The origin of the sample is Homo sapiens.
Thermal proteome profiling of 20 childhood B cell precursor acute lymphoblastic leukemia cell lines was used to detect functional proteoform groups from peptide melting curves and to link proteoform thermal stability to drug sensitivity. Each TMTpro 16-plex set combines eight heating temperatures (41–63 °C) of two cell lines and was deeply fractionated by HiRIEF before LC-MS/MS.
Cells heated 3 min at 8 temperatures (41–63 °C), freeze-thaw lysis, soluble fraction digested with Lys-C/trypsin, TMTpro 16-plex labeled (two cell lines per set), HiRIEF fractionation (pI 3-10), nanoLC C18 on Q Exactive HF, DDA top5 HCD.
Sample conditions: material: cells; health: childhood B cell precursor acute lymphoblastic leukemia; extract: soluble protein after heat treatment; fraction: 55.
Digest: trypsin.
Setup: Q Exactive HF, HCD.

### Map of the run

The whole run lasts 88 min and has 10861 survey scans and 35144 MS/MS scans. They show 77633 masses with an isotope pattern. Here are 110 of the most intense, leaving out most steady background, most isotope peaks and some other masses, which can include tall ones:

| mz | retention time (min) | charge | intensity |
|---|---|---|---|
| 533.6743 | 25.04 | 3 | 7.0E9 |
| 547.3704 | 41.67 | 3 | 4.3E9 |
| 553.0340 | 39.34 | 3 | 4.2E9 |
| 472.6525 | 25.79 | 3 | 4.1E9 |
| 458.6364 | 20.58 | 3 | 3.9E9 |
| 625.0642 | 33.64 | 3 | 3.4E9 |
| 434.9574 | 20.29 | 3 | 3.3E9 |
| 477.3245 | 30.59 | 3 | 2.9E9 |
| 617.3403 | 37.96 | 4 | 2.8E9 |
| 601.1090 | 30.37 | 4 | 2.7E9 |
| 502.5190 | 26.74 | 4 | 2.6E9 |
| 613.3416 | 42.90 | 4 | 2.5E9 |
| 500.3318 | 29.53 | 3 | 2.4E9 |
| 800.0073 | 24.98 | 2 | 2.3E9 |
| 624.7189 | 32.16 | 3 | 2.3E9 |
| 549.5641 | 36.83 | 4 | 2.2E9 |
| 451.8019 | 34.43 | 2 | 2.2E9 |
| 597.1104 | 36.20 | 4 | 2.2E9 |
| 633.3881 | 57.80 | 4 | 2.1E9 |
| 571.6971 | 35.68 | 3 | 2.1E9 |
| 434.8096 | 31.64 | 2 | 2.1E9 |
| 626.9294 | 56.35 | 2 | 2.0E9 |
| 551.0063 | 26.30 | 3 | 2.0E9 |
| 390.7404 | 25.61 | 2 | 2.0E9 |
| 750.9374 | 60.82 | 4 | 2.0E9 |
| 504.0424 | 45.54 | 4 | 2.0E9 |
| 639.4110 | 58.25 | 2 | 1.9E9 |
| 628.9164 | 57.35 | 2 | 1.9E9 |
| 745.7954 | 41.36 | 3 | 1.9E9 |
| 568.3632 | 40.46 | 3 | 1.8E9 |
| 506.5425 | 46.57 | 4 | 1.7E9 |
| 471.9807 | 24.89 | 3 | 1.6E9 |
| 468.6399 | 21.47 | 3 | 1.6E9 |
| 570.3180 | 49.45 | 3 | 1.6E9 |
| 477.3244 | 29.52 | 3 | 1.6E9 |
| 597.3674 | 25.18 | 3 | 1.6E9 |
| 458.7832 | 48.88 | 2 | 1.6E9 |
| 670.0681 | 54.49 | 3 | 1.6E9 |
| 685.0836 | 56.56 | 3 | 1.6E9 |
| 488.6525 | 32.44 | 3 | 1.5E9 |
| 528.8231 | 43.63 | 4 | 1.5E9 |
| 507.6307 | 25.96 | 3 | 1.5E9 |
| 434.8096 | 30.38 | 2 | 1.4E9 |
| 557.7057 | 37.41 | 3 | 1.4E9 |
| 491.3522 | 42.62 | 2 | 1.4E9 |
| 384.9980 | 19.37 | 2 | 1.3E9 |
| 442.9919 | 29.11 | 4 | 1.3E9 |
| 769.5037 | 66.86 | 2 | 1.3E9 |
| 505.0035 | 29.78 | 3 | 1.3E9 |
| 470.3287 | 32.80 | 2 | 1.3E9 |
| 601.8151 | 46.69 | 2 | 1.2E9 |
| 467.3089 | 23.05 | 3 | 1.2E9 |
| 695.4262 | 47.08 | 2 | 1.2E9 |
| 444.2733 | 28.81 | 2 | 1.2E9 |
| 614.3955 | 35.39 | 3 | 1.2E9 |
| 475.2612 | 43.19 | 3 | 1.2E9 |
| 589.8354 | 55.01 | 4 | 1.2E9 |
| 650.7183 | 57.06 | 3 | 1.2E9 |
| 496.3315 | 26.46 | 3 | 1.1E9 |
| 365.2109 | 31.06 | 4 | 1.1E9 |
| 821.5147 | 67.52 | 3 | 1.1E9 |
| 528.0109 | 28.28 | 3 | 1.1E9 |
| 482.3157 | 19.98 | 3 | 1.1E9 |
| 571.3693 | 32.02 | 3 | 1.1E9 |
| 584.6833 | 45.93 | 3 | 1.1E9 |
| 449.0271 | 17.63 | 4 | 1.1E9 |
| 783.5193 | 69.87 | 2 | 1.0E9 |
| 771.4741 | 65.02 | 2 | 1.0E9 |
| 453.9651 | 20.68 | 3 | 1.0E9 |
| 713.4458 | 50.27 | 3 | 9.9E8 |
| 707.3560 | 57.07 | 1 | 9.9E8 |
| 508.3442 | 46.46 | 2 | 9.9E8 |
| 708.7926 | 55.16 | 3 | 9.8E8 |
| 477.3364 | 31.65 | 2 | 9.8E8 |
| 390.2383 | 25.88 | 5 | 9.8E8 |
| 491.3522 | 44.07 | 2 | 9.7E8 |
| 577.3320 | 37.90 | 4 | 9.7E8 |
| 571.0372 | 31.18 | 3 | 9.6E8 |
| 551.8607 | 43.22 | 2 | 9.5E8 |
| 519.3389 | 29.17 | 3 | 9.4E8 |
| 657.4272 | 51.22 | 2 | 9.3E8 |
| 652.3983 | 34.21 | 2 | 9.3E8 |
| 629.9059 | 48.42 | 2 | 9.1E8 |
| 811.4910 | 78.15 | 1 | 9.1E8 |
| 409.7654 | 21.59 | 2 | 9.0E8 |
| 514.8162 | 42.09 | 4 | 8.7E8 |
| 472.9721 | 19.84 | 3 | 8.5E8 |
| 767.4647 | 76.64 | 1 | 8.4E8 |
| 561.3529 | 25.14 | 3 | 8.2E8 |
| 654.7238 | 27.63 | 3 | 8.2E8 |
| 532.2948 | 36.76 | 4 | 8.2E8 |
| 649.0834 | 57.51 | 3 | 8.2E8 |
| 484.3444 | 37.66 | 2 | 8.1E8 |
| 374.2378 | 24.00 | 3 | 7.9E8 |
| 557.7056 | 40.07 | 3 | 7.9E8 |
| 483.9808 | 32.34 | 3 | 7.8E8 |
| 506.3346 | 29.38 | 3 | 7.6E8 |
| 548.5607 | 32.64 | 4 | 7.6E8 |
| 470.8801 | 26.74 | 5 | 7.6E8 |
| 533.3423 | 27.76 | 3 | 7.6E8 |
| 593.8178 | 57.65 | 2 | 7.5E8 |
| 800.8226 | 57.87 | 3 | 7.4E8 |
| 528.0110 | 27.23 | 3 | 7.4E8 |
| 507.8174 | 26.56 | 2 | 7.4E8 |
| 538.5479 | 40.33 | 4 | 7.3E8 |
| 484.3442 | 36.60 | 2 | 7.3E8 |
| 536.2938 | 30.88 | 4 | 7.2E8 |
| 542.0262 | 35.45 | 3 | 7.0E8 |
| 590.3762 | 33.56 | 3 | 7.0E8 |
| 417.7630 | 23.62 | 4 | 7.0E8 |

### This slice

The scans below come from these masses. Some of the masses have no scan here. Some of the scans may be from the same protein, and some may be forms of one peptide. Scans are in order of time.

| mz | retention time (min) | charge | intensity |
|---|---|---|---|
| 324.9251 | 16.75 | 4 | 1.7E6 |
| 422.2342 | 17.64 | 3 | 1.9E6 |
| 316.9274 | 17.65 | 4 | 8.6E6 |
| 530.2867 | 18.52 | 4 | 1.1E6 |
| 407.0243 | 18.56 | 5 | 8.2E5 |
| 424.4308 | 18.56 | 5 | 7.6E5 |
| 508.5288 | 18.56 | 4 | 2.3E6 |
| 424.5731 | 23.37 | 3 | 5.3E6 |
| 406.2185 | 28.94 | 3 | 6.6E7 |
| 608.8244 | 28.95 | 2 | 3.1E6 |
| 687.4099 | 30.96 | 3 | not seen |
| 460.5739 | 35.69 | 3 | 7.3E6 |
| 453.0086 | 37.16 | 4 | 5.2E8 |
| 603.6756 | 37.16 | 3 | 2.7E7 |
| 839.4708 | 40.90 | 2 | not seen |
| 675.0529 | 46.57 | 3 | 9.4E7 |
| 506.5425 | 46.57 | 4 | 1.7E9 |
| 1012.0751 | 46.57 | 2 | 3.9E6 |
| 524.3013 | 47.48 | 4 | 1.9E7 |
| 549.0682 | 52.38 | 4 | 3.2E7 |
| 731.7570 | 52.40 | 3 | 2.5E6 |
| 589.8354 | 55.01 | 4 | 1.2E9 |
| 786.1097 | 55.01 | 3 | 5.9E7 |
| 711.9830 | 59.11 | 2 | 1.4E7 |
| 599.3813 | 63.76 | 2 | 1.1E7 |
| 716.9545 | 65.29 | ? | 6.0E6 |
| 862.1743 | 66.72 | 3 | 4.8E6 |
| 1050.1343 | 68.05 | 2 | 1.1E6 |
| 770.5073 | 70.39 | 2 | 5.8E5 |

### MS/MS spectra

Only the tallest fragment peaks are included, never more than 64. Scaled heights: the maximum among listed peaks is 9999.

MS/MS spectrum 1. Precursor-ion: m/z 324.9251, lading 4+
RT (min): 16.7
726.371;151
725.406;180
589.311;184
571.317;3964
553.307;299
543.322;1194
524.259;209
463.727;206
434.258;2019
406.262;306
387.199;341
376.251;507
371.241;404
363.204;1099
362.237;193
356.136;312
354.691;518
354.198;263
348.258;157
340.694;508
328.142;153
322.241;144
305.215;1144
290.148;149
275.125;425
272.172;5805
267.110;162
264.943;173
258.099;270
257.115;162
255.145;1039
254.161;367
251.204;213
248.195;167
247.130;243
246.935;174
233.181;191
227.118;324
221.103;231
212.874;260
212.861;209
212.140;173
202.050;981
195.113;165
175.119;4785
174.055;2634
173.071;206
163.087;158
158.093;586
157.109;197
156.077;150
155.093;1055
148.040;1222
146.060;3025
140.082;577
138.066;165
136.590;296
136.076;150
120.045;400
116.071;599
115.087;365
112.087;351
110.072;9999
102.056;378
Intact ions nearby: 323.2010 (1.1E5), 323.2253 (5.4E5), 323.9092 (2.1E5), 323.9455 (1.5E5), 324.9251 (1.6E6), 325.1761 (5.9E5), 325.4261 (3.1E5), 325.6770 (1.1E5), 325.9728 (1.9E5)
Explained peaks: 175.119 y1; 272.172 y2; 136.590 y2(2+); 371.241 y3; 589.311 y4; 726.371 y5; 434.258 b1; 571.317 b2; 354.691 b3(2+); 463.727 b4(2+); 157.109 y1-H2O; 158.093 y1-NH3; 254.161 y2-H2O; 255.145 y2-NH3; 553.307 b2-H2O; 406.262 a1; 543.322 a2; 247.130 internal HH-CO; 275.125 internal HH; 328.142 internal HW[Dioxidation]-CO; 356.136 internal HW[Dioxidation]; 102.056 imm(E); 110.072 imm(H); 112.087 imm(R-NH3); 305.215 intact tag
Best candidate: [TMTpro]-EHHW[Dioxidation]VPR, good, 90%
From: Eukaryotic translation initiation factor 4 gamma 2 (EIF4G2, P78344)

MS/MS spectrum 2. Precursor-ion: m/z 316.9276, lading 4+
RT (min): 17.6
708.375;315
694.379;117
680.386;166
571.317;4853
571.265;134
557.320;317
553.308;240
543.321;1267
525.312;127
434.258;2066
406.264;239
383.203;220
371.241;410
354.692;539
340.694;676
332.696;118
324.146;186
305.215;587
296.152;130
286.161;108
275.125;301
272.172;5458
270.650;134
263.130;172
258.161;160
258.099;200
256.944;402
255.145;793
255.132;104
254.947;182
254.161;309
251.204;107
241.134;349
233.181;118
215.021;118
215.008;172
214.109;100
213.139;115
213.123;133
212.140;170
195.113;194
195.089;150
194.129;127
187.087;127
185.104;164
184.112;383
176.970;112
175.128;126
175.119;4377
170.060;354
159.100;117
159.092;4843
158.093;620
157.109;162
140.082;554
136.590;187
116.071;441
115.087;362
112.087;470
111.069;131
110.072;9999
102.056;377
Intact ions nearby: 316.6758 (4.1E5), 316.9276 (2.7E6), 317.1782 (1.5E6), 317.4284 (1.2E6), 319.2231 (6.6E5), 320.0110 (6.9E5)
Relative to scan 1, the neutral mass is about 31.99 Da lighter. Recurring here: that scan's b1, b2, b3(2+), y1, y2, y2(2+) and y3. Shifted by that mass: scan 1's y4 to 557.320, y5 to 694.379.
Explained peaks: 175.119 y1; 272.172 y2; 136.590 y2(2+); 371.241 y3; 557.320 y4; 694.379 y5; 434.258 b1; 571.317 b2; 286.161 b2(2+); 708.375 b3; 354.692 b3(2+); 157.109 y1-H2O; 158.093 y1-NH3; 254.161 y2-H2O; 255.145 y2-NH3; 270.650 y4-NH3(2+); 553.308 b2-H2O; 406.264 a1; 543.321 a2; 680.386 a3; 275.125 internal HH; 296.152 internal HW-CO; 324.146 internal HW; 102.056 imm(E); 110.072 imm(H); 112.087 imm(R-NH3); 159.092 imm(W); 305.215 intact tag
Best candidate: [TMTpro]-EHHWVPR, firm, 99%
From: Eukaryotic translation initiation factor 4 gamma 2 (EIF4G2, P78344)

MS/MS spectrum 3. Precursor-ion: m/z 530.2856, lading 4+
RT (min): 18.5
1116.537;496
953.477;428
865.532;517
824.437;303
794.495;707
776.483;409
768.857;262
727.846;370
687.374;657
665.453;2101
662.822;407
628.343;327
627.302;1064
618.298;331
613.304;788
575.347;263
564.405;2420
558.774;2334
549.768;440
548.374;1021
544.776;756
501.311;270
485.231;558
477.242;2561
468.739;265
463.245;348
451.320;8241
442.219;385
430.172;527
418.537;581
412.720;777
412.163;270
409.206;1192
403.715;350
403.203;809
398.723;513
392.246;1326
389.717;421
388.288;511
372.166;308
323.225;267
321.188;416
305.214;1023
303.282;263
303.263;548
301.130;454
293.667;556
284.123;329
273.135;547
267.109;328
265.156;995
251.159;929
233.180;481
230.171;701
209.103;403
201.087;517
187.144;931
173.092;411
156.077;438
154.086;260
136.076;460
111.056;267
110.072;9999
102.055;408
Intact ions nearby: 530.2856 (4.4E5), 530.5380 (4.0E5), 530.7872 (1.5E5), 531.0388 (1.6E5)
Explained peaks: 451.320 y1; 564.405 y2; 665.453 y3; 794.495 y4; 865.532 y5; 392.246 b1; 265.156 b2(2+); 293.667 b3(2+); 687.374 b4; 824.437 b5; 412.720 b5(2+); 953.477 b6; 477.242 b6(2+); 1116.537 b7; 558.774 b7(2+); 627.302 b8(2+); 418.537 b8(3+); 662.822 b9(2+); 442.219 b9(3+); 485.231 b10(3+); 776.483 y4-H2O; 403.715 b5-H2O(2+); 549.768 b7-H2O(2+); 618.298 b8-H2O(2+); 768.857 b11-H2O(2+); 501.311 a2; 173.092 internal AE-CO; 201.087 internal AE; 209.103 internal HA; 267.109 internal HE; 273.135 internal YH-CO; 301.130 internal YH; 372.166 internal YHA; 412.163 internal HEY-H2O; 430.172 internal HEY; 102.055 imm(E); 110.072 imm(H); 136.076 imm(Y); 305.214 intact tag
Best candidate: [TMTpro]-SHGTHEYHAETIK[TMTpro], firm, 99%
From: Pyruvate kinase PKM (PKM, P14618)

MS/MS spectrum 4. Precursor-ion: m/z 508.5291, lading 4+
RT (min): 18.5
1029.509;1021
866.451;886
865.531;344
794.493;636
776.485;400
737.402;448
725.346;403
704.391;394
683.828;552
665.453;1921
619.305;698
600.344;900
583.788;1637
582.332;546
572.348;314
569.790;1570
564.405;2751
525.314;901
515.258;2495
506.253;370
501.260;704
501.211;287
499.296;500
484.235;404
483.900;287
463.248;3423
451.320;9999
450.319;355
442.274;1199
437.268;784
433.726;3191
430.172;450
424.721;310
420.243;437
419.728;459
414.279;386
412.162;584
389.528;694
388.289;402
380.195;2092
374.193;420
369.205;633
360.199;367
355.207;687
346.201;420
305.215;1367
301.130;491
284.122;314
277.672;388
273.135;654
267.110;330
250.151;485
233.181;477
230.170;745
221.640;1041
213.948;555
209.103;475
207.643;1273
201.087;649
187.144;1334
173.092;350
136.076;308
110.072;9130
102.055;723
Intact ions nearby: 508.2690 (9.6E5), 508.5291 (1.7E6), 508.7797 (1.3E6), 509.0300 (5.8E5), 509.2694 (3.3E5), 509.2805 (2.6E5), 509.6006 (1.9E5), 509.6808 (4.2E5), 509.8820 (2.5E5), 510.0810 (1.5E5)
Relative to scan 3, this peptide measures about 87.03 Da lighter. The two peak together, so the shorter may have broken off the longer in the ion source. Recurring here: scan 3's y1, y2, y3, y4 and y5. Shifted by that mass, divided by the ion's charge: scan 3's b2(2+) to 221.640 (b1(2+) here), b3(2+) to 250.151 (b2(2+) here), b4 to 600.344 (b3 here), b5 to 737.402 (b4 here), b5(2+) to 369.205 (b4(2+) here).
Explained peaks: 451.320 y1; 564.405 y2; 665.453 y3; 794.493 y4; 865.531 y5; 442.274 b1; 221.640 b1(2+); 499.296 b2; 250.151 b2(2+); 600.344 b3; 737.402 b4; 369.205 b4(2+); 866.451 b5; 433.726 b5(2+); 1029.509 b6; 515.258 b6(2+); 583.788 b7(2+); 389.528 b7(3+); 619.305 b8(2+); 683.828 b9(2+); 776.485 y4-H2O; 582.332 b3-H2O; 360.199 b4-H2O(2+); 424.721 b5-H2O(2+); 506.253 b6-H2O(2+); 725.346 b10-H2O(2+); 414.279 a1; 572.348 a3; 173.092 internal AE-CO; 201.087 internal AE; 209.103 internal HA; 267.110 internal HE; 273.135 internal YH-CO; 301.130 internal YH; 412.162 internal HEY-H2O; 430.172 internal HEY; 501.211 internal EYHA; 102.055 imm(E); 110.072 imm(H); 136.076 imm(Y); 305.215 intact tag
Best candidate: [TMTpro]-HGTHEYHAETIK[TMTpro], firm, 99%
From: Pyruvate kinase PKM (PKM, P14618)

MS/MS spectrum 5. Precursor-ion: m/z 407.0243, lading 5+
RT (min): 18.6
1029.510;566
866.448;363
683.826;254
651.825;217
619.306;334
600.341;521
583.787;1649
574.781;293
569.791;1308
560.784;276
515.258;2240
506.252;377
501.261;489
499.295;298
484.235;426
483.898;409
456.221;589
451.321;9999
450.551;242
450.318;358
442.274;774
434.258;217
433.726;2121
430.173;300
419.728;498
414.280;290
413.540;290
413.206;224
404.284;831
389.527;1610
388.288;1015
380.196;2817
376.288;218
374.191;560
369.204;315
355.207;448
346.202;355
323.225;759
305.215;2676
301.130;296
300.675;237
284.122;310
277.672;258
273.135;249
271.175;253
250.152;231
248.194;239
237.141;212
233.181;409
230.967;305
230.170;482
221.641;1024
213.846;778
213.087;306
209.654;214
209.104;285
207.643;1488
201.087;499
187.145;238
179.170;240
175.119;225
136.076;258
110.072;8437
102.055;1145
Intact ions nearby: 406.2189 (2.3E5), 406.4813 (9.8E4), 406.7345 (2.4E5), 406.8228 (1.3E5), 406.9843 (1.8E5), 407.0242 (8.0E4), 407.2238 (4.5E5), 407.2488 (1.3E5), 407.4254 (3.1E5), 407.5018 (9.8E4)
Same neutral mass as scan 4, in a different charge state and at about the same time. Recurring here: that scan's b5(2+), b6, b6(2+), b7(2+), b7(3+), b8(2+), b9(2+) and y1.
Explained peaks: 451.321 y1; 442.274 b1; 221.641 b1(2+); 499.295 b2; 250.152 b2(2+); 600.341 b3; 300.675 b3(2+); 369.204 b4(2+); 866.448 b5; 433.726 b5(2+); 1029.510 b6; 515.258 b6(2+); 583.787 b7(2+); 389.527 b7(3+); 619.306 b8(2+); 413.206 b8(3+); 683.826 b9(2+); 456.221 b9(3+); 506.252 b6-H2O(2+); 574.781 b7-H2O(2+); 414.280 a1; 201.087 internal AE; 209.104 internal HA; 273.135 internal YH-CO; 301.130 internal YH; 430.173 internal HEY; 102.055 imm(E); 110.072 imm(H); 136.076 imm(Y); 305.215 intact tag; 413.540 b8(3+) isotope
Best candidate: [TMTpro]-HGTHEYHAETIK[TMTpro], firm, 99%
From: Pyruvate kinase PKM (PKM, P14618)

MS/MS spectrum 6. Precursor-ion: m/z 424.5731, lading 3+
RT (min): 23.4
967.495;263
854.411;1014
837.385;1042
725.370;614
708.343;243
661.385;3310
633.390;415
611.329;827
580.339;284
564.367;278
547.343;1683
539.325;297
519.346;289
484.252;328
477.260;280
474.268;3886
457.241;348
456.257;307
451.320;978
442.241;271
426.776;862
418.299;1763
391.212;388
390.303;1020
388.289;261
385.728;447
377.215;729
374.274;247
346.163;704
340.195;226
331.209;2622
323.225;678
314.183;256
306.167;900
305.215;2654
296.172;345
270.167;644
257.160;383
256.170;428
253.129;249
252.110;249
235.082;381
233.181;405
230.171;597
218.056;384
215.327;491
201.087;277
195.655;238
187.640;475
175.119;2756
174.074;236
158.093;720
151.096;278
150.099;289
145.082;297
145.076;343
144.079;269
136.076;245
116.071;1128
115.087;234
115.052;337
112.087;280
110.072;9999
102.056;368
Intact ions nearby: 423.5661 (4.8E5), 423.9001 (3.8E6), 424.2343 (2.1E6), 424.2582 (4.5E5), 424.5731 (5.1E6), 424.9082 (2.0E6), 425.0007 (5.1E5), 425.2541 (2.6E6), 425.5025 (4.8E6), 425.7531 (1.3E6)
Explained peaks: 175.119 y1; 331.209 y3; 474.268 y4; 611.329 y5; 306.167 y5(2+); 725.370 y6; 854.411 y7; 418.299 b1; 547.343 b2; 661.385 b3; 158.093 y1-NH3; 257.160 y2-NH3; 314.183 y3-NH3; 456.257 y4-H2O; 457.241 y4-NH3; 708.343 y6-NH3; 837.385 y7-NH3; 391.212 b4-NH3(2+); 390.303 a1; 519.346 a2; 633.390 a3; 201.087 internal E[Methyl]G; 252.110 internal NH; 102.056 imm(E); 110.072 imm(H); 112.087 imm(R-NH3); 305.215 intact tag
Best candidate: [TMTpro]-IENHE[Methyl]GVR, good, 90%
From: Pyruvate kinase PKM (PKM, P14618)

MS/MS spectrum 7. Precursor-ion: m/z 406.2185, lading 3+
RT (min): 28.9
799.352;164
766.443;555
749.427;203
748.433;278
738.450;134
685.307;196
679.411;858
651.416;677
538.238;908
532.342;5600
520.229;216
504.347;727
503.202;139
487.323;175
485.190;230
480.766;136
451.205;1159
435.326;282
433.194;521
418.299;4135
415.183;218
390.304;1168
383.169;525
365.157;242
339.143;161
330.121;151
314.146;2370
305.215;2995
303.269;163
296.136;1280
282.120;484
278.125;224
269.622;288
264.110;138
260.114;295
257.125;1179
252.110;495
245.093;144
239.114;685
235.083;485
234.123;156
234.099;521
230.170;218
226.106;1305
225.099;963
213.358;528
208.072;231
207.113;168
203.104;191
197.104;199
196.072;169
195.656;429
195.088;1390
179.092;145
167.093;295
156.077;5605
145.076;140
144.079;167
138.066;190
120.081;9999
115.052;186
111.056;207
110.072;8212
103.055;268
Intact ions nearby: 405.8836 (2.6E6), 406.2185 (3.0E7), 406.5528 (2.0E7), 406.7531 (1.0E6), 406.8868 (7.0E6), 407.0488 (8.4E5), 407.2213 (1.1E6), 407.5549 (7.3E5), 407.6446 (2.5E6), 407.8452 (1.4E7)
Explained peaks: 156.077 y1; 257.125 y2; 314.146 y3; 451.205 y4; 226.106 y4(2+); 538.238 y5; 269.622 y5(2+); 685.307 y6; 799.352 y7; 418.299 b1; 532.342 b2; 679.411 b3; 766.443 b4; 480.766 b6(2+); 138.066 y1-H2O; 239.114 y2-H2O; 296.136 y3-H2O; 433.194 y4-H2O; 520.229 y5-H2O; 748.433 b4-H2O; 390.304 a1; 504.347 a2; 651.416 a3; 738.450 a4; 167.093 internal HG-CO; 195.088 internal HG; 197.104 internal SH-CO; 225.099 internal SH; 264.110 internal SHG-H2O; 282.120 internal SHG; 383.169 internal SHGT; 110.072 imm(H); 120.081 imm(F); 305.215 intact tag
Best candidate: [TMTpro]-LNFSHGTH, firm, 99%
From: Pyruvate kinase PKM (PKM, P14618)

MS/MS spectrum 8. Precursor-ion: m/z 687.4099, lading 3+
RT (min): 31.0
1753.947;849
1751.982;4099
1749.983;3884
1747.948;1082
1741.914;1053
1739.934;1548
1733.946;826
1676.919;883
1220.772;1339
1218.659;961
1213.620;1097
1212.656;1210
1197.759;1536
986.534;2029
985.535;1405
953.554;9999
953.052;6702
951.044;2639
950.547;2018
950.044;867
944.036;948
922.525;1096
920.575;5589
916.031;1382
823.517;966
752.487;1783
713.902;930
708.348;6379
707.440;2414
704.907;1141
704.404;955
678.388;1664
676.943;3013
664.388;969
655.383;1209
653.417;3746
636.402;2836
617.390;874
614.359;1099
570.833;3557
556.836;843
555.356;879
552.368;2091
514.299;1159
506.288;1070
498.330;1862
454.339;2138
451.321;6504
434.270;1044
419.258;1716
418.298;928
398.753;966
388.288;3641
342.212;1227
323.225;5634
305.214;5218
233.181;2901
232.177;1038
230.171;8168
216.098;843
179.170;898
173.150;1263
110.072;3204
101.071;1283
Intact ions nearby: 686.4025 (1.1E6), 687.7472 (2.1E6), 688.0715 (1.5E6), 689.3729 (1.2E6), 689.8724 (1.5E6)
Explained peaks: 451.321 y1; 552.368 y2; 653.417 y3; 752.487 y4; 823.517 y5; 920.575 y6; 676.943 y7(2+); 419.258 b1; 506.288 b2; 708.348 b4; 570.833 b5(2+); 704.404 b8(2+); 305.214 intact tag; 704.907 b8(2+) isotope
Best candidate: [TMTpro]-NSSN[Deamidated]K[TMTpro]PAVTTK[TMTpro], firm, 98%
From: Nucleolar and coiled-body phosphoprotein 1 (NOLC1, Q14978)

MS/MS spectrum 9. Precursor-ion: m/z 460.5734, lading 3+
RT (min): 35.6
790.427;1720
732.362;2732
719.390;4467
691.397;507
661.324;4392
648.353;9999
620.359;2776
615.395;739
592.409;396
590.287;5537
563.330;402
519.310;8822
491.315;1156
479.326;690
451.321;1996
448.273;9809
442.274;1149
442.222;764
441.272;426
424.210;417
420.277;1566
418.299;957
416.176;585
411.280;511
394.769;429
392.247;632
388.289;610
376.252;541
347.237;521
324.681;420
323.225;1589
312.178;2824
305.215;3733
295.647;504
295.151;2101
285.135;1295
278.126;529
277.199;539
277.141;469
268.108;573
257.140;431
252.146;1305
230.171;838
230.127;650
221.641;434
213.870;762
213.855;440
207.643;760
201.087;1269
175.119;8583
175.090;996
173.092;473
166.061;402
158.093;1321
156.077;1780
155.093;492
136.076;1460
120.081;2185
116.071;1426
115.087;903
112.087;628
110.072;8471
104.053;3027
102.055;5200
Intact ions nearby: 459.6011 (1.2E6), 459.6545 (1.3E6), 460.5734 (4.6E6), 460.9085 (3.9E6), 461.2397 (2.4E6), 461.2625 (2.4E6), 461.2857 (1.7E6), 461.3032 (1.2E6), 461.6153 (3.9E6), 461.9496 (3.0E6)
Explained peaks: 175.119 y1; 312.178 y2; 230.127 y3(2+); 590.287 y4; 295.647 y4(2+); 661.324 y5; 732.362 y6; 448.273 b1; 519.310 b2; 648.353 b3; 719.390 b4; 790.427 b5; 158.093 y1-NH3; 295.151 y2-NH3; 442.222 y3-NH3; 420.277 a1; 491.315 a2; 620.359 a3; 691.397 a4; 173.092 internal AE-CO; 201.087 internal AE; 257.140 internal FH-CO; 285.135 internal FH; 416.176 internal MFH; 102.055 imm(E); 104.053 imm(M); 110.072 imm(H); 112.087 imm(R-NH3); 120.081 imm(F); 305.215 intact tag
Best candidate: [TMTpro]-E[Methyl]AEAAMFHR, good, 90%
From: a variant or close relative of Pyruvate kinase PKM (PKM, P14618)

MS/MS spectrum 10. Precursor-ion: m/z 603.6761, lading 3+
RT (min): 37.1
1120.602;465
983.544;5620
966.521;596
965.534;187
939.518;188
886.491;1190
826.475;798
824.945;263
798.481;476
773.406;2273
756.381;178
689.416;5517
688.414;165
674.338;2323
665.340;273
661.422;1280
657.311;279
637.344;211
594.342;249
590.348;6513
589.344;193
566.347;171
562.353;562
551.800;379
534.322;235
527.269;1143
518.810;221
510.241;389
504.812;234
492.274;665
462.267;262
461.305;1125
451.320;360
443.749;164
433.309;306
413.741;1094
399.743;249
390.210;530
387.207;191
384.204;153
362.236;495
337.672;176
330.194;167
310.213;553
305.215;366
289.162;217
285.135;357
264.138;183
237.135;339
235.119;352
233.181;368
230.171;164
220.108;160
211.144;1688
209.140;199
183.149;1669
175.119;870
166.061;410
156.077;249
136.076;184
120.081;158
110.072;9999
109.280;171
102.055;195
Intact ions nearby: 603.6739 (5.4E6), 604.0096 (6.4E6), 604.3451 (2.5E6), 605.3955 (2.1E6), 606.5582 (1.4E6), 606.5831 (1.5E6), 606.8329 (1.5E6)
Explained peaks: 175.119 y1; 289.162 y2; 390.210 y3; 527.269 y4; 264.138 y4(2+); 674.338 y5; 337.672 y5(2+); 773.406 y6; 387.207 y6(2+); 886.491 y7; 443.749 y7(2+); 983.544 y8; 492.274 y8(2+); 1120.602 y9; 362.236 b1; 461.305 b2; 590.348 b3; 689.416 b4; 826.475 b5; 413.741 b5(2+); 462.267 b6(2+); 518.810 b7(2+); 510.241 y4-NH3; 657.311 y5-NH3; 756.381 y6-NH3; 965.534 y8-H2O; 966.521 y8-NH3; 551.800 y9-H2O(2+); 433.309 a2; 562.353 a3; 661.422 a4; 798.481 a5; 183.149 internal PL-CO; 209.140 internal VH-CO; 211.144 internal PL; 235.119 internal HP; 237.135 internal VH; 285.135 internal FH; 310.213 internal PLV; 384.204 internal VFH; 594.342 internal PLVFH; 102.055 imm(E); 110.072 imm(H); 120.081 imm(F); 305.215 intact tag
Best candidate: [TMTpro]-GVEVHPLVFHTNR, firm, 99%
From: GTP-binding nuclear protein Ran (RAN, P62826)

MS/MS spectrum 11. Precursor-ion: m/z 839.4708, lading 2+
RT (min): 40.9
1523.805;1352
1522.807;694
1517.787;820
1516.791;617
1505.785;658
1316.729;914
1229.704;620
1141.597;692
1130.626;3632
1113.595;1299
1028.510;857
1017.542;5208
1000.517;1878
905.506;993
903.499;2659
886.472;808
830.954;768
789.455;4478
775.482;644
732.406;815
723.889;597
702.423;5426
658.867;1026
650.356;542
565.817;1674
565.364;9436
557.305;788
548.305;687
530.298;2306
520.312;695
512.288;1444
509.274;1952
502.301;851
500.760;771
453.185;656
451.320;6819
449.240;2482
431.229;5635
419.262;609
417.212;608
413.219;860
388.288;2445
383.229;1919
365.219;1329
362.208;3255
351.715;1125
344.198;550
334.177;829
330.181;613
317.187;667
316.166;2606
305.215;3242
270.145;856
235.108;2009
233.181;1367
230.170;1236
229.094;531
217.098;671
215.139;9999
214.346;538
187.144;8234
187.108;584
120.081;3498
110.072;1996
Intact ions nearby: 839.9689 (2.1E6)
Explained peaks: 451.320 y1; 565.364 y2; 702.423 y3; 789.455 y4; 903.499 y5; 1017.542 y6; 509.274 y6(2+); 1130.626 y7; 565.817 y7(2+); 1229.704 y8; 1316.729 y9; 658.867 y9(2+); 732.406 y10(2+); 215.139 b2; 362.208 b3; 449.240 b4; 548.305 b5; 886.472 y5-NH3; 1000.517 y6-NH3; 500.760 y6-NH3(2+); 1113.595 y7-NH3; 557.305 y7-NH3(2+); 650.356 y9-NH3(2+); 723.889 y10-NH3(2+); 344.198 b3-H2O; 431.229 b4-H2O; 530.298 b5-H2O; 187.144 a2; 520.312 a5; 830.954 precursor-NH3(2+); 187.108 internal SV; 217.098 internal FS-H2O; 229.094 internal NN; 235.108 internal FS; 316.166 internal FSV-H2O; 334.177 internal FSV; 453.185 internal NNSH; 110.072 imm(H); 120.081 imm(F); 305.215 intact tag
Best candidate: TLFSVINNSHNK[TMTpro], firm, 99%
From: Sister chromatid cohesion protein PDS5 homolog A (PDS5A, Q29RF7)

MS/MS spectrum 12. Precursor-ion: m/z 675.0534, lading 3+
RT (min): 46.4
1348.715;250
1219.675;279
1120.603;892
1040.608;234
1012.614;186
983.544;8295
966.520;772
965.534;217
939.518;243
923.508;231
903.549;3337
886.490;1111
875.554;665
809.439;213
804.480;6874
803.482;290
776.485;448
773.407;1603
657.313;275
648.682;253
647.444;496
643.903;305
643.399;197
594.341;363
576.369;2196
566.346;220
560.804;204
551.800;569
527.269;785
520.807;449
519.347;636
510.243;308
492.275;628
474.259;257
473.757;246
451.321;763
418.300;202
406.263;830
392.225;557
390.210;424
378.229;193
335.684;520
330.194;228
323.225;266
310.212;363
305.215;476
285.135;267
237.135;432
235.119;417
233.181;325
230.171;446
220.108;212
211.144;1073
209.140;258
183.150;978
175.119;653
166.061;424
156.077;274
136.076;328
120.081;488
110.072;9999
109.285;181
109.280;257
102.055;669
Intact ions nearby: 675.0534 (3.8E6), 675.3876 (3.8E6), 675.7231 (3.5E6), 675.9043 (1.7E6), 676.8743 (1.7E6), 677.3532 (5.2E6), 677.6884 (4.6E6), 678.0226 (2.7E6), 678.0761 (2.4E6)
Compared with scan 10, the neutral mass is about 214.13 Da heavier. Shared peaks include scan 10's y1, y3, y4, y6, y7, y8, y8(2+) and y9. Moved by the same mass, divided by the ion's charge: that scan's b1 to 576.369 (b3 here), b3 to 804.480 (b5 here), b4 to 903.549 (b6 here), b5 to 1040.608 (b7 here), b5(2+) to 520.807 (b7(2+) here).
Explained peaks: 175.119 y1; 390.210 y3; 527.269 y4; 773.407 y6; 886.490 y7; 983.544 y8; 492.275 y8(2+); 1120.603 y9; 560.804 y9(2+); 1219.675 y10; 1348.715 y11; 406.263 b1; 519.347 b2; 576.369 b3; 804.480 b5; 903.549 b6; 1040.608 b7; 520.807 b7(2+); 510.243 y4-NH3; 657.313 y5-NH3; 965.534 y8-H2O; 966.520 y8-NH3; 551.800 y9-H2O(2+); 776.485 a5; 875.554 a6; 1012.614 a7; 183.150 internal PL-CO; 209.140 internal VH-CO; 211.144 internal PL; 235.119 internal HP; 237.135 internal VH; 285.135 internal FH; 310.212 internal PLV; 594.341 internal PLVFH; 102.055 imm(E); 110.072 imm(H); 120.081 imm(F); 305.215 intact tag
Best candidate: [TMTpro]-TLGVEVHPLVFHTNR, firm, 99%
From: GTP-binding nuclear protein Ran (RAN, P62826)

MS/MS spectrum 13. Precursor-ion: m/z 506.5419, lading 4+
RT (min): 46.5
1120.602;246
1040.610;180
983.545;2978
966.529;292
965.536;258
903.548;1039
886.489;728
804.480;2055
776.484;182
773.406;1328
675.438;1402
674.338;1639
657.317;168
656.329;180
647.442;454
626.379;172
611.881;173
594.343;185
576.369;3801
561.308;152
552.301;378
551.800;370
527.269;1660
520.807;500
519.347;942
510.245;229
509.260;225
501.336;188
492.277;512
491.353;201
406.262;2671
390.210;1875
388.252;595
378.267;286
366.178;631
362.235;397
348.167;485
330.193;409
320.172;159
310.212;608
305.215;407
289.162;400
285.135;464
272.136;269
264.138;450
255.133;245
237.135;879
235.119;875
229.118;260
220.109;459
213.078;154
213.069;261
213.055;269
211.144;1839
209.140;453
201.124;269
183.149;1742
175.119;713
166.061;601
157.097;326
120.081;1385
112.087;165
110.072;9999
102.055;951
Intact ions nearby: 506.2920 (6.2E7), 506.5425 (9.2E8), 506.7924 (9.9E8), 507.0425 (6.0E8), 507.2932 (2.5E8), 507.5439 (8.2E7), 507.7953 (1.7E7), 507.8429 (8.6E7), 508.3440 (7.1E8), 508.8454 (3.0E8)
The same neutral mass as scan 12, in a different charge state and at about the same time. Recurring here: scan 12's y1, y3, y4, y6, y7, y8, y8(2+) and y9.
Explained peaks: 175.119 y1; 289.162 y2; 390.210 y3; 527.269 y4; 264.138 y4(2+); 674.338 y5; 773.406 y6; 886.489 y7; 983.545 y8; 492.277 y8(2+); 1120.602 y9; 406.262 b1; 519.347 b2; 576.369 b3; 675.438 b4; 804.480 b5; 903.548 b6; 1040.610 b7; 520.807 b7(2+); 272.136 y2-NH3; 509.260 y4-H2O; 510.245 y4-NH3; 255.133 y4-H2O(2+); 656.329 y5-H2O; 657.317 y5-NH3; 965.536 y8-H2O; 551.800 y9-H2O(2+); 501.336 b2-H2O; 378.267 a1; 491.353 a2; 647.442 a4; 776.484 a5; 157.097 internal GV; 183.149 internal PL-CO; 201.124 internal VE-CO; 209.140 internal VH-CO; 211.144 internal PL; 229.118 internal VE; 235.119 internal HP; 237.135 internal VH; 285.135 internal FH; 310.212 internal PLV; 348.167 internal EVH-H2O; 366.178 internal EVH; 594.343 internal PLVFH; 102.055 imm(E); 110.072 imm(H); 112.087 imm(R-NH3); 120.081 imm(F); 305.215 intact tag; 552.301 y9-H2O(2+) isotope
Best candidate: [TMTpro]-TLGVEVHPLVFHTNR, firm, 99%
From: GTP-binding nuclear protein Ran (RAN, P62826)

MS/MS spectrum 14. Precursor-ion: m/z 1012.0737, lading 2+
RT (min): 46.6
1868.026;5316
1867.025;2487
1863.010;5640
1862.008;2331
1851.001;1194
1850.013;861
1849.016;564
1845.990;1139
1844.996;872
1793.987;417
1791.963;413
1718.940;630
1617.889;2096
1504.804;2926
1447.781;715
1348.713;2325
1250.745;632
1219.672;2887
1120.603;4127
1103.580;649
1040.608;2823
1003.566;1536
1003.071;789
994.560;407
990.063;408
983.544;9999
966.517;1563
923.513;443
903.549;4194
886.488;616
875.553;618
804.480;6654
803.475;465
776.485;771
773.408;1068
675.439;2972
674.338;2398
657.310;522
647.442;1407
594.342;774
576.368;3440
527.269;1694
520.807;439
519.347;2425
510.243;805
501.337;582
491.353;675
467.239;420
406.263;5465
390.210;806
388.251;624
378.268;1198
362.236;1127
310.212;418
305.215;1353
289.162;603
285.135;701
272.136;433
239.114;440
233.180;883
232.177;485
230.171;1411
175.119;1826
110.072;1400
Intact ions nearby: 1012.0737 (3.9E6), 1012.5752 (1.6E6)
The same neutral mass as scan 12, at another charge and at about the same time. Shared peaks include scan 12's y3, y4, y6, y7, y8, y9, y10 and y11.
Explained peaks: 175.119 y1; 289.162 y2; 390.210 y3; 527.269 y4; 674.338 y5; 773.408 y6; 886.488 y7; 983.544 y8; 1120.603 y9; 1219.672 y10; 1348.713 y11; 1447.781 y12; 1504.804 y13; 1617.889 y14; 406.263 b1; 519.347 b2; 576.368 b3; 675.439 b4; 804.480 b5; 903.549 b6; 1040.608 b7; 520.807 b7(2+); 1250.745 b9; 1849.016 b14; 272.136 y2-NH3; 510.243 y4-NH3; 657.310 y5-NH3; 966.517 y8-NH3; 1103.580 y9-NH3; 501.337 b2-H2O; 378.268 a1; 491.353 a2; 647.442 a4; 776.485 a5; 875.553 a6; 1003.071 precursor-H2O(2+); 1003.566 precursor-NH3(2+); 239.114 internal HT; 285.135 internal FH; 310.212 internal PLV; 594.342 internal PLVFH; 110.072 imm(H); 305.215 intact tag; 1850.013 b14 isotope; 1851.001 b14 2nd isotope
Best candidate: [TMTpro]-TLGVEVHPLVFHTNR, firm, 99%
From: GTP-binding nuclear protein Ran (RAN, P62826)

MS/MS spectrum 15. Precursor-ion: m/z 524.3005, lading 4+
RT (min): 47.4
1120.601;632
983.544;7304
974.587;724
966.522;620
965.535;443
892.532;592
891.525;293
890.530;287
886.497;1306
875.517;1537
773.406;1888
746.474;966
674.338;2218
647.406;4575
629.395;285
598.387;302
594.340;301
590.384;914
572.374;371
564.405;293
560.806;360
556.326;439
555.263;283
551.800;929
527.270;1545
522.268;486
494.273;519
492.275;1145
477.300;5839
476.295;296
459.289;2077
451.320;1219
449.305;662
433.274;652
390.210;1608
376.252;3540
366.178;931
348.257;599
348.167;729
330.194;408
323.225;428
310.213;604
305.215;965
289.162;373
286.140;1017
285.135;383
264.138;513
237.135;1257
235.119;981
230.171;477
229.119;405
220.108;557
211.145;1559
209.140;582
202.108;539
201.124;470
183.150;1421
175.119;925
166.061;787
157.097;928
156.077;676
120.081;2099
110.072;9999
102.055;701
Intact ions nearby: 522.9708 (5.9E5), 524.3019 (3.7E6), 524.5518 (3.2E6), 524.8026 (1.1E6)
Relative to scan 13, this peptide measures about 71.03 Da heavier. The peaks in common include that scan's y4, y4(2+), y5, y6, y7, y8, y8(2+) and y9. Moved by the same mass: that scan's b1 to 477.300 (b2 here), b2 to 590.384 (b3 here), b3 to 647.406 (b4 here), b4 to 746.474 (b5 here), b5 to 875.517 (b6 here).
Explained peaks: 175.119 y1; 289.162 y2; 390.210 y3; 527.270 y4; 264.138 y4(2+); 674.338 y5; 773.406 y6; 886.497 y7; 983.544 y8; 492.275 y8(2+); 1120.601 y9; 560.806 y9(2+); 376.252 b1; 477.300 b2; 590.384 b3; 647.406 b4; 746.474 b5; 875.517 b6; 974.587 b7; 556.326 b8(2+); 965.535 y8-H2O; 966.522 y8-NH3; 551.800 y9-H2O(2+); 459.289 b2-H2O; 572.374 b3-H2O; 629.395 b4-H2O; 348.257 a1; 449.305 a2; 157.097 internal GV; 183.150 internal PL-CO; 201.124 internal VE-CO; 209.140 internal VH-CO; 211.145 internal PL; 229.119 internal VE; 235.119 internal HP; 237.135 internal VH; 285.135 internal FH; 286.140 internal GVE; 310.213 internal PLV; 348.167 internal EVH-H2O; 366.178 internal EVH; 594.340 internal PLVFH; 102.055 imm(E); 110.072 imm(H); 120.081 imm(F); 305.215 intact tag
Best candidate: [TMTpro]-ATLGVEVHPLVFHTNR, firm, 99%
From: GTP-binding nuclear protein Ran (RAN, P62826)

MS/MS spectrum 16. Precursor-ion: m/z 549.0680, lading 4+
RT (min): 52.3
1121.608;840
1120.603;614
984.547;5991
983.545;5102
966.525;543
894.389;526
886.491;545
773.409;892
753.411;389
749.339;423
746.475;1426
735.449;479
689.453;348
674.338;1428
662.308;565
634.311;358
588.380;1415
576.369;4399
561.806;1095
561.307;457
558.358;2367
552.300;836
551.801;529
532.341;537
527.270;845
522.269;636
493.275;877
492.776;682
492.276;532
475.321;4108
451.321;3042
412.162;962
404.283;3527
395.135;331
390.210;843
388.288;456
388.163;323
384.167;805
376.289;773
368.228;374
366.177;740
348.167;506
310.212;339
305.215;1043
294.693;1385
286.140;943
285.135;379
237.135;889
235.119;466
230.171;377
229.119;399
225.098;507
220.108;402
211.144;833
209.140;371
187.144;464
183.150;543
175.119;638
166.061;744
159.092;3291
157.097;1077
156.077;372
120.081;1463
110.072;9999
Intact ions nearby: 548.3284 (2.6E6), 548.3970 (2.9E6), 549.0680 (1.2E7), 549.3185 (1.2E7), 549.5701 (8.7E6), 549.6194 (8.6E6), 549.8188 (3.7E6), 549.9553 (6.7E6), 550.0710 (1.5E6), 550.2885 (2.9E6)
Relative to scan 15, this peptide measures about 99.07 Da heavier. Shared peaks include scan 15's y3, y4, y5, y6, y7, y8, y8(2+) and y9. Shifted by that mass: scan 15's b1 to 475.321 (b2 here), b2 to 576.369 (b3 here), b3 to 689.453 (b4 here), b4 to 746.475 (b5 here).
Explained peaks: 175.119 y1; 390.210 y3; 527.270 y4; 674.338 y5; 773.409 y6; 886.491 y7; 983.545 y8; 492.276 y8(2+); 1120.603 y9; 404.283 b1; 475.321 b2; 576.369 b3; 689.453 b4; 746.475 b5; 966.525 y8-NH3; 551.801 y9-H2O(2+); 558.358 b3-H2O; 376.289 a1; 157.097 internal GV; 183.150 internal PL-CO; 209.140 internal VH-CO; 211.144 internal PL; 229.119 internal VE; 235.119 internal HP; 237.135 internal VH; 285.135 internal FH; 286.140 internal GVE; 310.212 internal PLV; 348.167 internal EVH-H2O; 366.177 internal EVH; 110.072 imm(H); 120.081 imm(F); 305.215 intact tag; 984.547 y8 isotope; 1121.608 y9 isotope
Best candidate: [TMTpro]-VATLGVEVHPLVFHTNR, firm, 99%
From: GTP-binding nuclear protein Ran (RAN, P62826)

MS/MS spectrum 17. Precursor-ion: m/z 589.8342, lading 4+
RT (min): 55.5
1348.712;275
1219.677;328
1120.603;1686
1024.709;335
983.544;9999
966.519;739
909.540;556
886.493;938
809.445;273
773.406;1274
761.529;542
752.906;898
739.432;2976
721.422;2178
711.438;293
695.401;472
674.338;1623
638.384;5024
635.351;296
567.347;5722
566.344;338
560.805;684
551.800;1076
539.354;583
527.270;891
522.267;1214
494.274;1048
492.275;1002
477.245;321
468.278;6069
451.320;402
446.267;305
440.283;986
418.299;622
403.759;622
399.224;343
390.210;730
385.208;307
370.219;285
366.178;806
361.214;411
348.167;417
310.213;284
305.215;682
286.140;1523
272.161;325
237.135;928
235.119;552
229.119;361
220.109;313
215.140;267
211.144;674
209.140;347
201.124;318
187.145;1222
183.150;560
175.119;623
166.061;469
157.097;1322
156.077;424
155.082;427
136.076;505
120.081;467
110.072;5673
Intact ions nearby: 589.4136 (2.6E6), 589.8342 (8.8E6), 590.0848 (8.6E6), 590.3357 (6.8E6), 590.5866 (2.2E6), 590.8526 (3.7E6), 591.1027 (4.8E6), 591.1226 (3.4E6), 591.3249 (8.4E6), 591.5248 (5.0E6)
Relative to scan 16, the neutral mass is about 163.06 Da heavier. The peaks in common include scan 16's y3, y4, y5, y6, y7, y8, y8(2+) and y9. Moved by the same mass: that scan's b1 to 567.347 (b2 here), b2 to 638.384 (b3 here), b3 to 739.432 (b4 here), b5 to 909.540 (b6 here).
Explained peaks: 175.119 y1; 390.210 y3; 527.270 y4; 674.338 y5; 773.406 y6; 886.493 y7; 983.544 y8; 492.275 y8(2+); 1120.603 y9; 560.805 y9(2+); 1219.677 y10; 1348.712 y11; 752.906 y13(2+); 809.445 y14(2+); 468.278 b1; 567.347 b2; 638.384 b3; 739.432 b4; 909.540 b6; 966.519 y8-NH3; 551.800 y9-H2O(2+); 721.422 b4-H2O; 440.283 a1; 539.354 a2; 711.438 a4; 157.097 internal GV; 183.150 internal PL-CO; 187.145 internal TL-CO; 201.124 internal VE-CO; 209.140 internal VH-CO; 211.144 internal PL; 215.140 internal TL; 229.119 internal VE; 235.119 internal HP; 237.135 internal VH; 272.161 internal VAT; 286.140 internal GVE; 310.213 internal PLV; 348.167 internal EVH-H2O; 366.178 internal EVH; 385.208 internal GVEV; 399.224 internal LGVE; 110.072 imm(H); 120.081 imm(F); 136.076 imm(Y); 305.215 intact tag
Best candidate: [TMTpro]-YVATLGVEVHPLVFHTNR, firm, 99%
From: GTP-binding nuclear protein Ran (RAN, P62826)

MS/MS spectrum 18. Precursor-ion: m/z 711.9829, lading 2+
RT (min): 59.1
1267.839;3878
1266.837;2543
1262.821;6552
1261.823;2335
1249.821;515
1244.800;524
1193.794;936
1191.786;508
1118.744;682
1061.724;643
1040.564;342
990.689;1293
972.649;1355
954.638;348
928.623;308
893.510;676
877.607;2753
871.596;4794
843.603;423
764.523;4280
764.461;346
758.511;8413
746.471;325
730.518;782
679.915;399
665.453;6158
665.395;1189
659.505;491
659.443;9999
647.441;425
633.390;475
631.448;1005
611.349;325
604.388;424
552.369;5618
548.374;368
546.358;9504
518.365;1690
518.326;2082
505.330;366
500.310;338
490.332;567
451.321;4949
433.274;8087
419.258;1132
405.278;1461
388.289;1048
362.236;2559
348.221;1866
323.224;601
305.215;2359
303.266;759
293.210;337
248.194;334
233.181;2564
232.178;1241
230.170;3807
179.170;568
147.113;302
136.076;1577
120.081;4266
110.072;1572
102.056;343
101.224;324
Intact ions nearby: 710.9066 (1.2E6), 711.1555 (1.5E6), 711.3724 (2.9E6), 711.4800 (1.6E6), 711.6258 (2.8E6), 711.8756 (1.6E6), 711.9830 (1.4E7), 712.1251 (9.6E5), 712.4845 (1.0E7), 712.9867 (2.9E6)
Explained peaks: 451.321 y1; 552.369 y2; 665.453 y3; 764.523 y4; 877.607 y5; 990.689 y6; 1061.724 y7; 362.236 b1; 433.274 b2; 546.358 b3; 659.443 b4; 758.511 b5; 871.596 b6; 972.649 b7; 647.441 y3-H2O; 954.638 b7-H2O; 405.278 a2; 518.365 a3; 631.448 a4; 730.518 a5; 843.603 a6; 305.215 intact tag
Best candidate: [TMTpro]-GAIIVLTK[TMTpro], firm, 99%
From: Pyruvate kinase PKM (PKM, P14618)

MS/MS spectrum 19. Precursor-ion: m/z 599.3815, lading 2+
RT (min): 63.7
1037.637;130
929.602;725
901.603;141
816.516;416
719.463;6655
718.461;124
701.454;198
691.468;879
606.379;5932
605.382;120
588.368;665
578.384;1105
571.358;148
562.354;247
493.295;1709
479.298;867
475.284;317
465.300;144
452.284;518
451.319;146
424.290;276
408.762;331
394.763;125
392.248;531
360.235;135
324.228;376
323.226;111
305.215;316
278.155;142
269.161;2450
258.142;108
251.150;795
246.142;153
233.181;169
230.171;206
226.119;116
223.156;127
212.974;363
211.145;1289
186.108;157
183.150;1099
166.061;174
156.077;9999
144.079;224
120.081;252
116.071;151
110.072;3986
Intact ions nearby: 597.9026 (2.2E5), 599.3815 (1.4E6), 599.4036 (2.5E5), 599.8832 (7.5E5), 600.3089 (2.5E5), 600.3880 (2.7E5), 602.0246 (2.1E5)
Explained peaks: 156.077 y1; 269.161 y2; 479.298 y4; 392.248 b1; 493.295 b2; 606.379 b3; 719.463 b4; 816.516 b5; 929.602 b6; 251.150 y2-H2O; 475.284 b2-H2O; 588.368 b3-H2O; 701.454 b4-H2O; 465.300 a2; 578.384 a3; 691.468 a4; 901.603 a6; 183.150 internal IP-CO; 211.145 internal IP; 324.228 internal LIP; 110.072 imm(H); 305.215 intact tag
Best candidate: [TMTpro]-STLIPILH, firm, 99%
From: Sister chromatid cohesion protein PDS5 homolog A (PDS5A, Q29RF7)

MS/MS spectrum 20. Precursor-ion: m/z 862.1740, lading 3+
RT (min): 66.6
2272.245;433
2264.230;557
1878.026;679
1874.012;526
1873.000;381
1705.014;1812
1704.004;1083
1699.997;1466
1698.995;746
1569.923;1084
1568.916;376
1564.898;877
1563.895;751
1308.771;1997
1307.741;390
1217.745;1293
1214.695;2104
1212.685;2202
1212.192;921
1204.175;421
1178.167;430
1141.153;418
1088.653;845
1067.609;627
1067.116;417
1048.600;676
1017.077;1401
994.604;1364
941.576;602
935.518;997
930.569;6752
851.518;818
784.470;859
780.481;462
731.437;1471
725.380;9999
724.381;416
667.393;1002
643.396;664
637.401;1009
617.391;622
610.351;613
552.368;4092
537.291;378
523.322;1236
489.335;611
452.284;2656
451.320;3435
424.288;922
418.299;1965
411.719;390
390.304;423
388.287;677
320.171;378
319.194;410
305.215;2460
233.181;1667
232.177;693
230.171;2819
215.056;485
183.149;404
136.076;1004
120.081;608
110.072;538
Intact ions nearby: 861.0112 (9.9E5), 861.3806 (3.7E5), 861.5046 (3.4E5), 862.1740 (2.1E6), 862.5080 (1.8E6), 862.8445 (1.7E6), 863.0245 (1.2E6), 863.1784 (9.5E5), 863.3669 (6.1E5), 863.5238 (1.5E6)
Explained peaks: 451.320 y1; 552.368 y2; 667.393 y3; 780.481 y4; 851.518 y5; 1217.745 y9; 930.569 y14(2+); 1067.116 y17(2+); 452.284 b1; 523.322 b2; 610.351 b3; 725.380 b4; 935.518 b6; 1048.600 b7; 1563.895 b11; 1017.077 b16(2+); 1067.609 b17(2+); 424.288 a1; 320.171 internal YR; 643.396 internal PILYR; 120.081 imm(F); 136.076 imm(Y); 305.215 intact tag; 1564.898 b11 isotope
Best candidate: [TMTpro]-FASDPILYRPVAVALDTK[TMTpro], firm, 99%
From: Pyruvate kinase PKM (PKM, P14618)

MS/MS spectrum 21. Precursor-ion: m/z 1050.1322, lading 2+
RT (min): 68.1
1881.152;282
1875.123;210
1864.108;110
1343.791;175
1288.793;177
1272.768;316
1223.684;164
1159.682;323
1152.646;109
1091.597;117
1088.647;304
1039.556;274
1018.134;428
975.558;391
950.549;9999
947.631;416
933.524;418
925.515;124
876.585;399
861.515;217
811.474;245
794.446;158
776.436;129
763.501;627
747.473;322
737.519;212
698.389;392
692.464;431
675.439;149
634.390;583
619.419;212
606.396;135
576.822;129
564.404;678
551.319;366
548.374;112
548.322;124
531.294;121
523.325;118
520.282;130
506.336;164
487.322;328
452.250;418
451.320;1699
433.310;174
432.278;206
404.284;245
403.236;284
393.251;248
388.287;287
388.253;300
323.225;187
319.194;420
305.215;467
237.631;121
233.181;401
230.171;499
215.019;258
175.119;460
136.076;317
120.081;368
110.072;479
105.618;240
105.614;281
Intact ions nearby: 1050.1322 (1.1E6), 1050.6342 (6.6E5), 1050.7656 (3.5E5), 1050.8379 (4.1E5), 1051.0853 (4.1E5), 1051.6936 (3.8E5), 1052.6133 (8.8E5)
Explained peaks: 451.320 y1; 564.404 y2; 692.464 y3; 763.501 y4; 876.585 y5; 947.631 y6; 1288.793 y9; 452.250 b1; 551.319 b2; 698.389 b3; 811.474 b4; 925.515 b5; 1039.556 b6; 1152.646 b7; 1223.684 b8; 433.310 y1-H2O; 675.439 y3-NH3; 487.322 b2-CH4SO; 634.390 b3-CH4SO; 747.473 b4-CH4SO; 861.515 b5-CH4SO; 975.558 b6-CH4SO; 1088.647 b7-CH4SO; 1159.682 b8-CH4SO; 1272.768 b9-CH4SO; 523.325 a2; 1018.134 precursor-CH4SO(2+); 120.081 imm(F); 305.215 intact tag
Best candidate: [TMTpro]-M[Oxidation]VFINNIALAQIK[TMTpro], firm, 99%
From: Leucine-rich PPR motif-containing protein, mitochondrial (LRPPRC, P42704)

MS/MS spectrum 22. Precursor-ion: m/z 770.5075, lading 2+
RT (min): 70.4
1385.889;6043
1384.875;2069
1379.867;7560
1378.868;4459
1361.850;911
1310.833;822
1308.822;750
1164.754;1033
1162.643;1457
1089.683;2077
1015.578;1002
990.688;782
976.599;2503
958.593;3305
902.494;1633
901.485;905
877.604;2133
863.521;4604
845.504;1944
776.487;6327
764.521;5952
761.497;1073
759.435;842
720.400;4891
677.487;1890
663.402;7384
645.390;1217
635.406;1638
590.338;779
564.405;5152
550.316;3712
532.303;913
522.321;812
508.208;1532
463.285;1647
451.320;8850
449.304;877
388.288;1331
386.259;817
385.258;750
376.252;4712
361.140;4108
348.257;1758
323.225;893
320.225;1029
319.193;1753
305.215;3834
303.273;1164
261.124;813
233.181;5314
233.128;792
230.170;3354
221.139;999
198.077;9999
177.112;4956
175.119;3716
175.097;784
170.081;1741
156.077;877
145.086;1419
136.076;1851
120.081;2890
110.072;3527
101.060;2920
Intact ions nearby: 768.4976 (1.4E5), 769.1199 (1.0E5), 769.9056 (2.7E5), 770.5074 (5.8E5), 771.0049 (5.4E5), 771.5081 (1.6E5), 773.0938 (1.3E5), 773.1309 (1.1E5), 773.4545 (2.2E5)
Explained peaks: 451.320 y1; 564.405 y2; 677.487 y3; 764.521 y4; 877.604 y5; 990.688 y6; 1164.754 y8; 376.252 b1; 463.285 b2; 550.316 b3; 663.402 b4; 776.487 b5; 863.521 b6; 976.599 b7; 1089.683 b8; 532.303 b3-H2O; 645.390 b4-H2O; 845.504 b6-H2O; 958.593 b7-H2O; 348.257 a1; 522.321 a3; 635.406 a4; 761.497 precursor-H2O(2+); 305.215 intact tag
Best candidate: [TMTpro]-ASSLISLLK[TMTpro], firm, 99%
From: Eukaryotic translation initiation factor 4 gamma 2 (EIF4G2, P78344)

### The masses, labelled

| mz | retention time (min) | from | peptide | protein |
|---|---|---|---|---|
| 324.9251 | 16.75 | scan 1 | [TMTpro]-EHHW[Dioxidation]VPR | EIF4G2 |
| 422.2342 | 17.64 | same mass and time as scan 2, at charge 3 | [TMTpro]-EHHWVPR | EIF4G2 |
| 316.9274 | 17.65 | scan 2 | [TMTpro]-EHHWVPR | EIF4G2 |
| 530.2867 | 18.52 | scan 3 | [TMTpro]-SHGTHEYHAETIK[TMTpro] | PKM |
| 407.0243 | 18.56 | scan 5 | [TMTpro]-HGTHEYHAETIK[TMTpro] | PKM |
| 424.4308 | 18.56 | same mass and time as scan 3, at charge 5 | [TMTpro]-SHGTHEYHAETIK[TMTpro] | PKM |
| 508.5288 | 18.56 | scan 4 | [TMTpro]-HGTHEYHAETIK[TMTpro] | PKM |
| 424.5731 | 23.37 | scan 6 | [TMTpro]-IENHE[Methyl]GVR | PKM |
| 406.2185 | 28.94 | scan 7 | [TMTpro]-LNFSHGTH | PKM |
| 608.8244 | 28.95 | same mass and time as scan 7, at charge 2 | [TMTpro]-LNFSHGTH | PKM |
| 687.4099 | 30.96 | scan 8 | [TMTpro]-NSSN[Deamidated]K[TMTpro]PAVTTK[TMTpro] | NOLC1 |
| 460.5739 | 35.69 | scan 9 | [TMTpro]-E[Methyl]AEAAMFHR | a variant or close relative of PKM |
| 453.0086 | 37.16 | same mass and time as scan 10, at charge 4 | [TMTpro]-GVEVHPLVFHTNR | RAN |
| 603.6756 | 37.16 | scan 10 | [TMTpro]-GVEVHPLVFHTNR | RAN |
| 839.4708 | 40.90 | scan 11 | TLFSVINNSHNK[TMTpro] | PDS5A |
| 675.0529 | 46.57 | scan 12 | [TMTpro]-TLGVEVHPLVFHTNR | RAN |
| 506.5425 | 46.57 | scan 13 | [TMTpro]-TLGVEVHPLVFHTNR | RAN |
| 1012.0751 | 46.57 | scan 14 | [TMTpro]-TLGVEVHPLVFHTNR | RAN |
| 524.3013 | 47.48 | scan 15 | [TMTpro]-ATLGVEVHPLVFHTNR | RAN |
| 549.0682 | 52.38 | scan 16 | [TMTpro]-VATLGVEVHPLVFHTNR | RAN |
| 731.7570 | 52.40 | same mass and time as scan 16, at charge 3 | [TMTpro]-VATLGVEVHPLVFHTNR | RAN |
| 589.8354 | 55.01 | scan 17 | [TMTpro]-YVATLGVEVHPLVFHTNR | RAN |
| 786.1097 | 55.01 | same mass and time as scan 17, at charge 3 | [TMTpro]-YVATLGVEVHPLVFHTNR | RAN |
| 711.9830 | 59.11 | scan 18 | [TMTpro]-GAIIVLTK[TMTpro] | PKM |
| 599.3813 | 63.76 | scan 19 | [TMTpro]-STLIPILH | PDS5A |
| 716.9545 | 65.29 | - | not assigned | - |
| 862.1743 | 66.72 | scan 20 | [TMTpro]-FASDPILYRPVAVALDTK[TMTpro] | PKM |
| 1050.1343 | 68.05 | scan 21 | [TMTpro]-M[Oxidation]VFINNIALAQIK[TMTpro] | LRPPRC |
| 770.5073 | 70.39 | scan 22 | [TMTpro]-ASSLISLLK[TMTpro] | EIF4G2 |

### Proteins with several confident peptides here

- Scans 1, 2 and 22: 2 peptides of Eukaryotic translation initiation factor 4 gamma 2 (EIF4G2, P78344). These scans cover residues 306-312 and 600-608 of its 907 residues.
- Scans 3, 4, 5, 6, 7, 9, 18 and 20: 7 peptides of Pyruvate kinase PKM (PKM, P14618) or of its close relatives.
- Scans 10, 12, 13, 14, 15, 16 and 17: 5 peptides of GTP-binding nuclear protein Ran (RAN, P62826). These scans cover residues 39-56 of its 216 residues.
- Scans 11 and 19: 2 peptides of Sister chromatid cohesion protein PDS5 homolog A (PDS5A, Q29RF7). These scans cover residues 170-181 and 718-725 of its 1337 residues.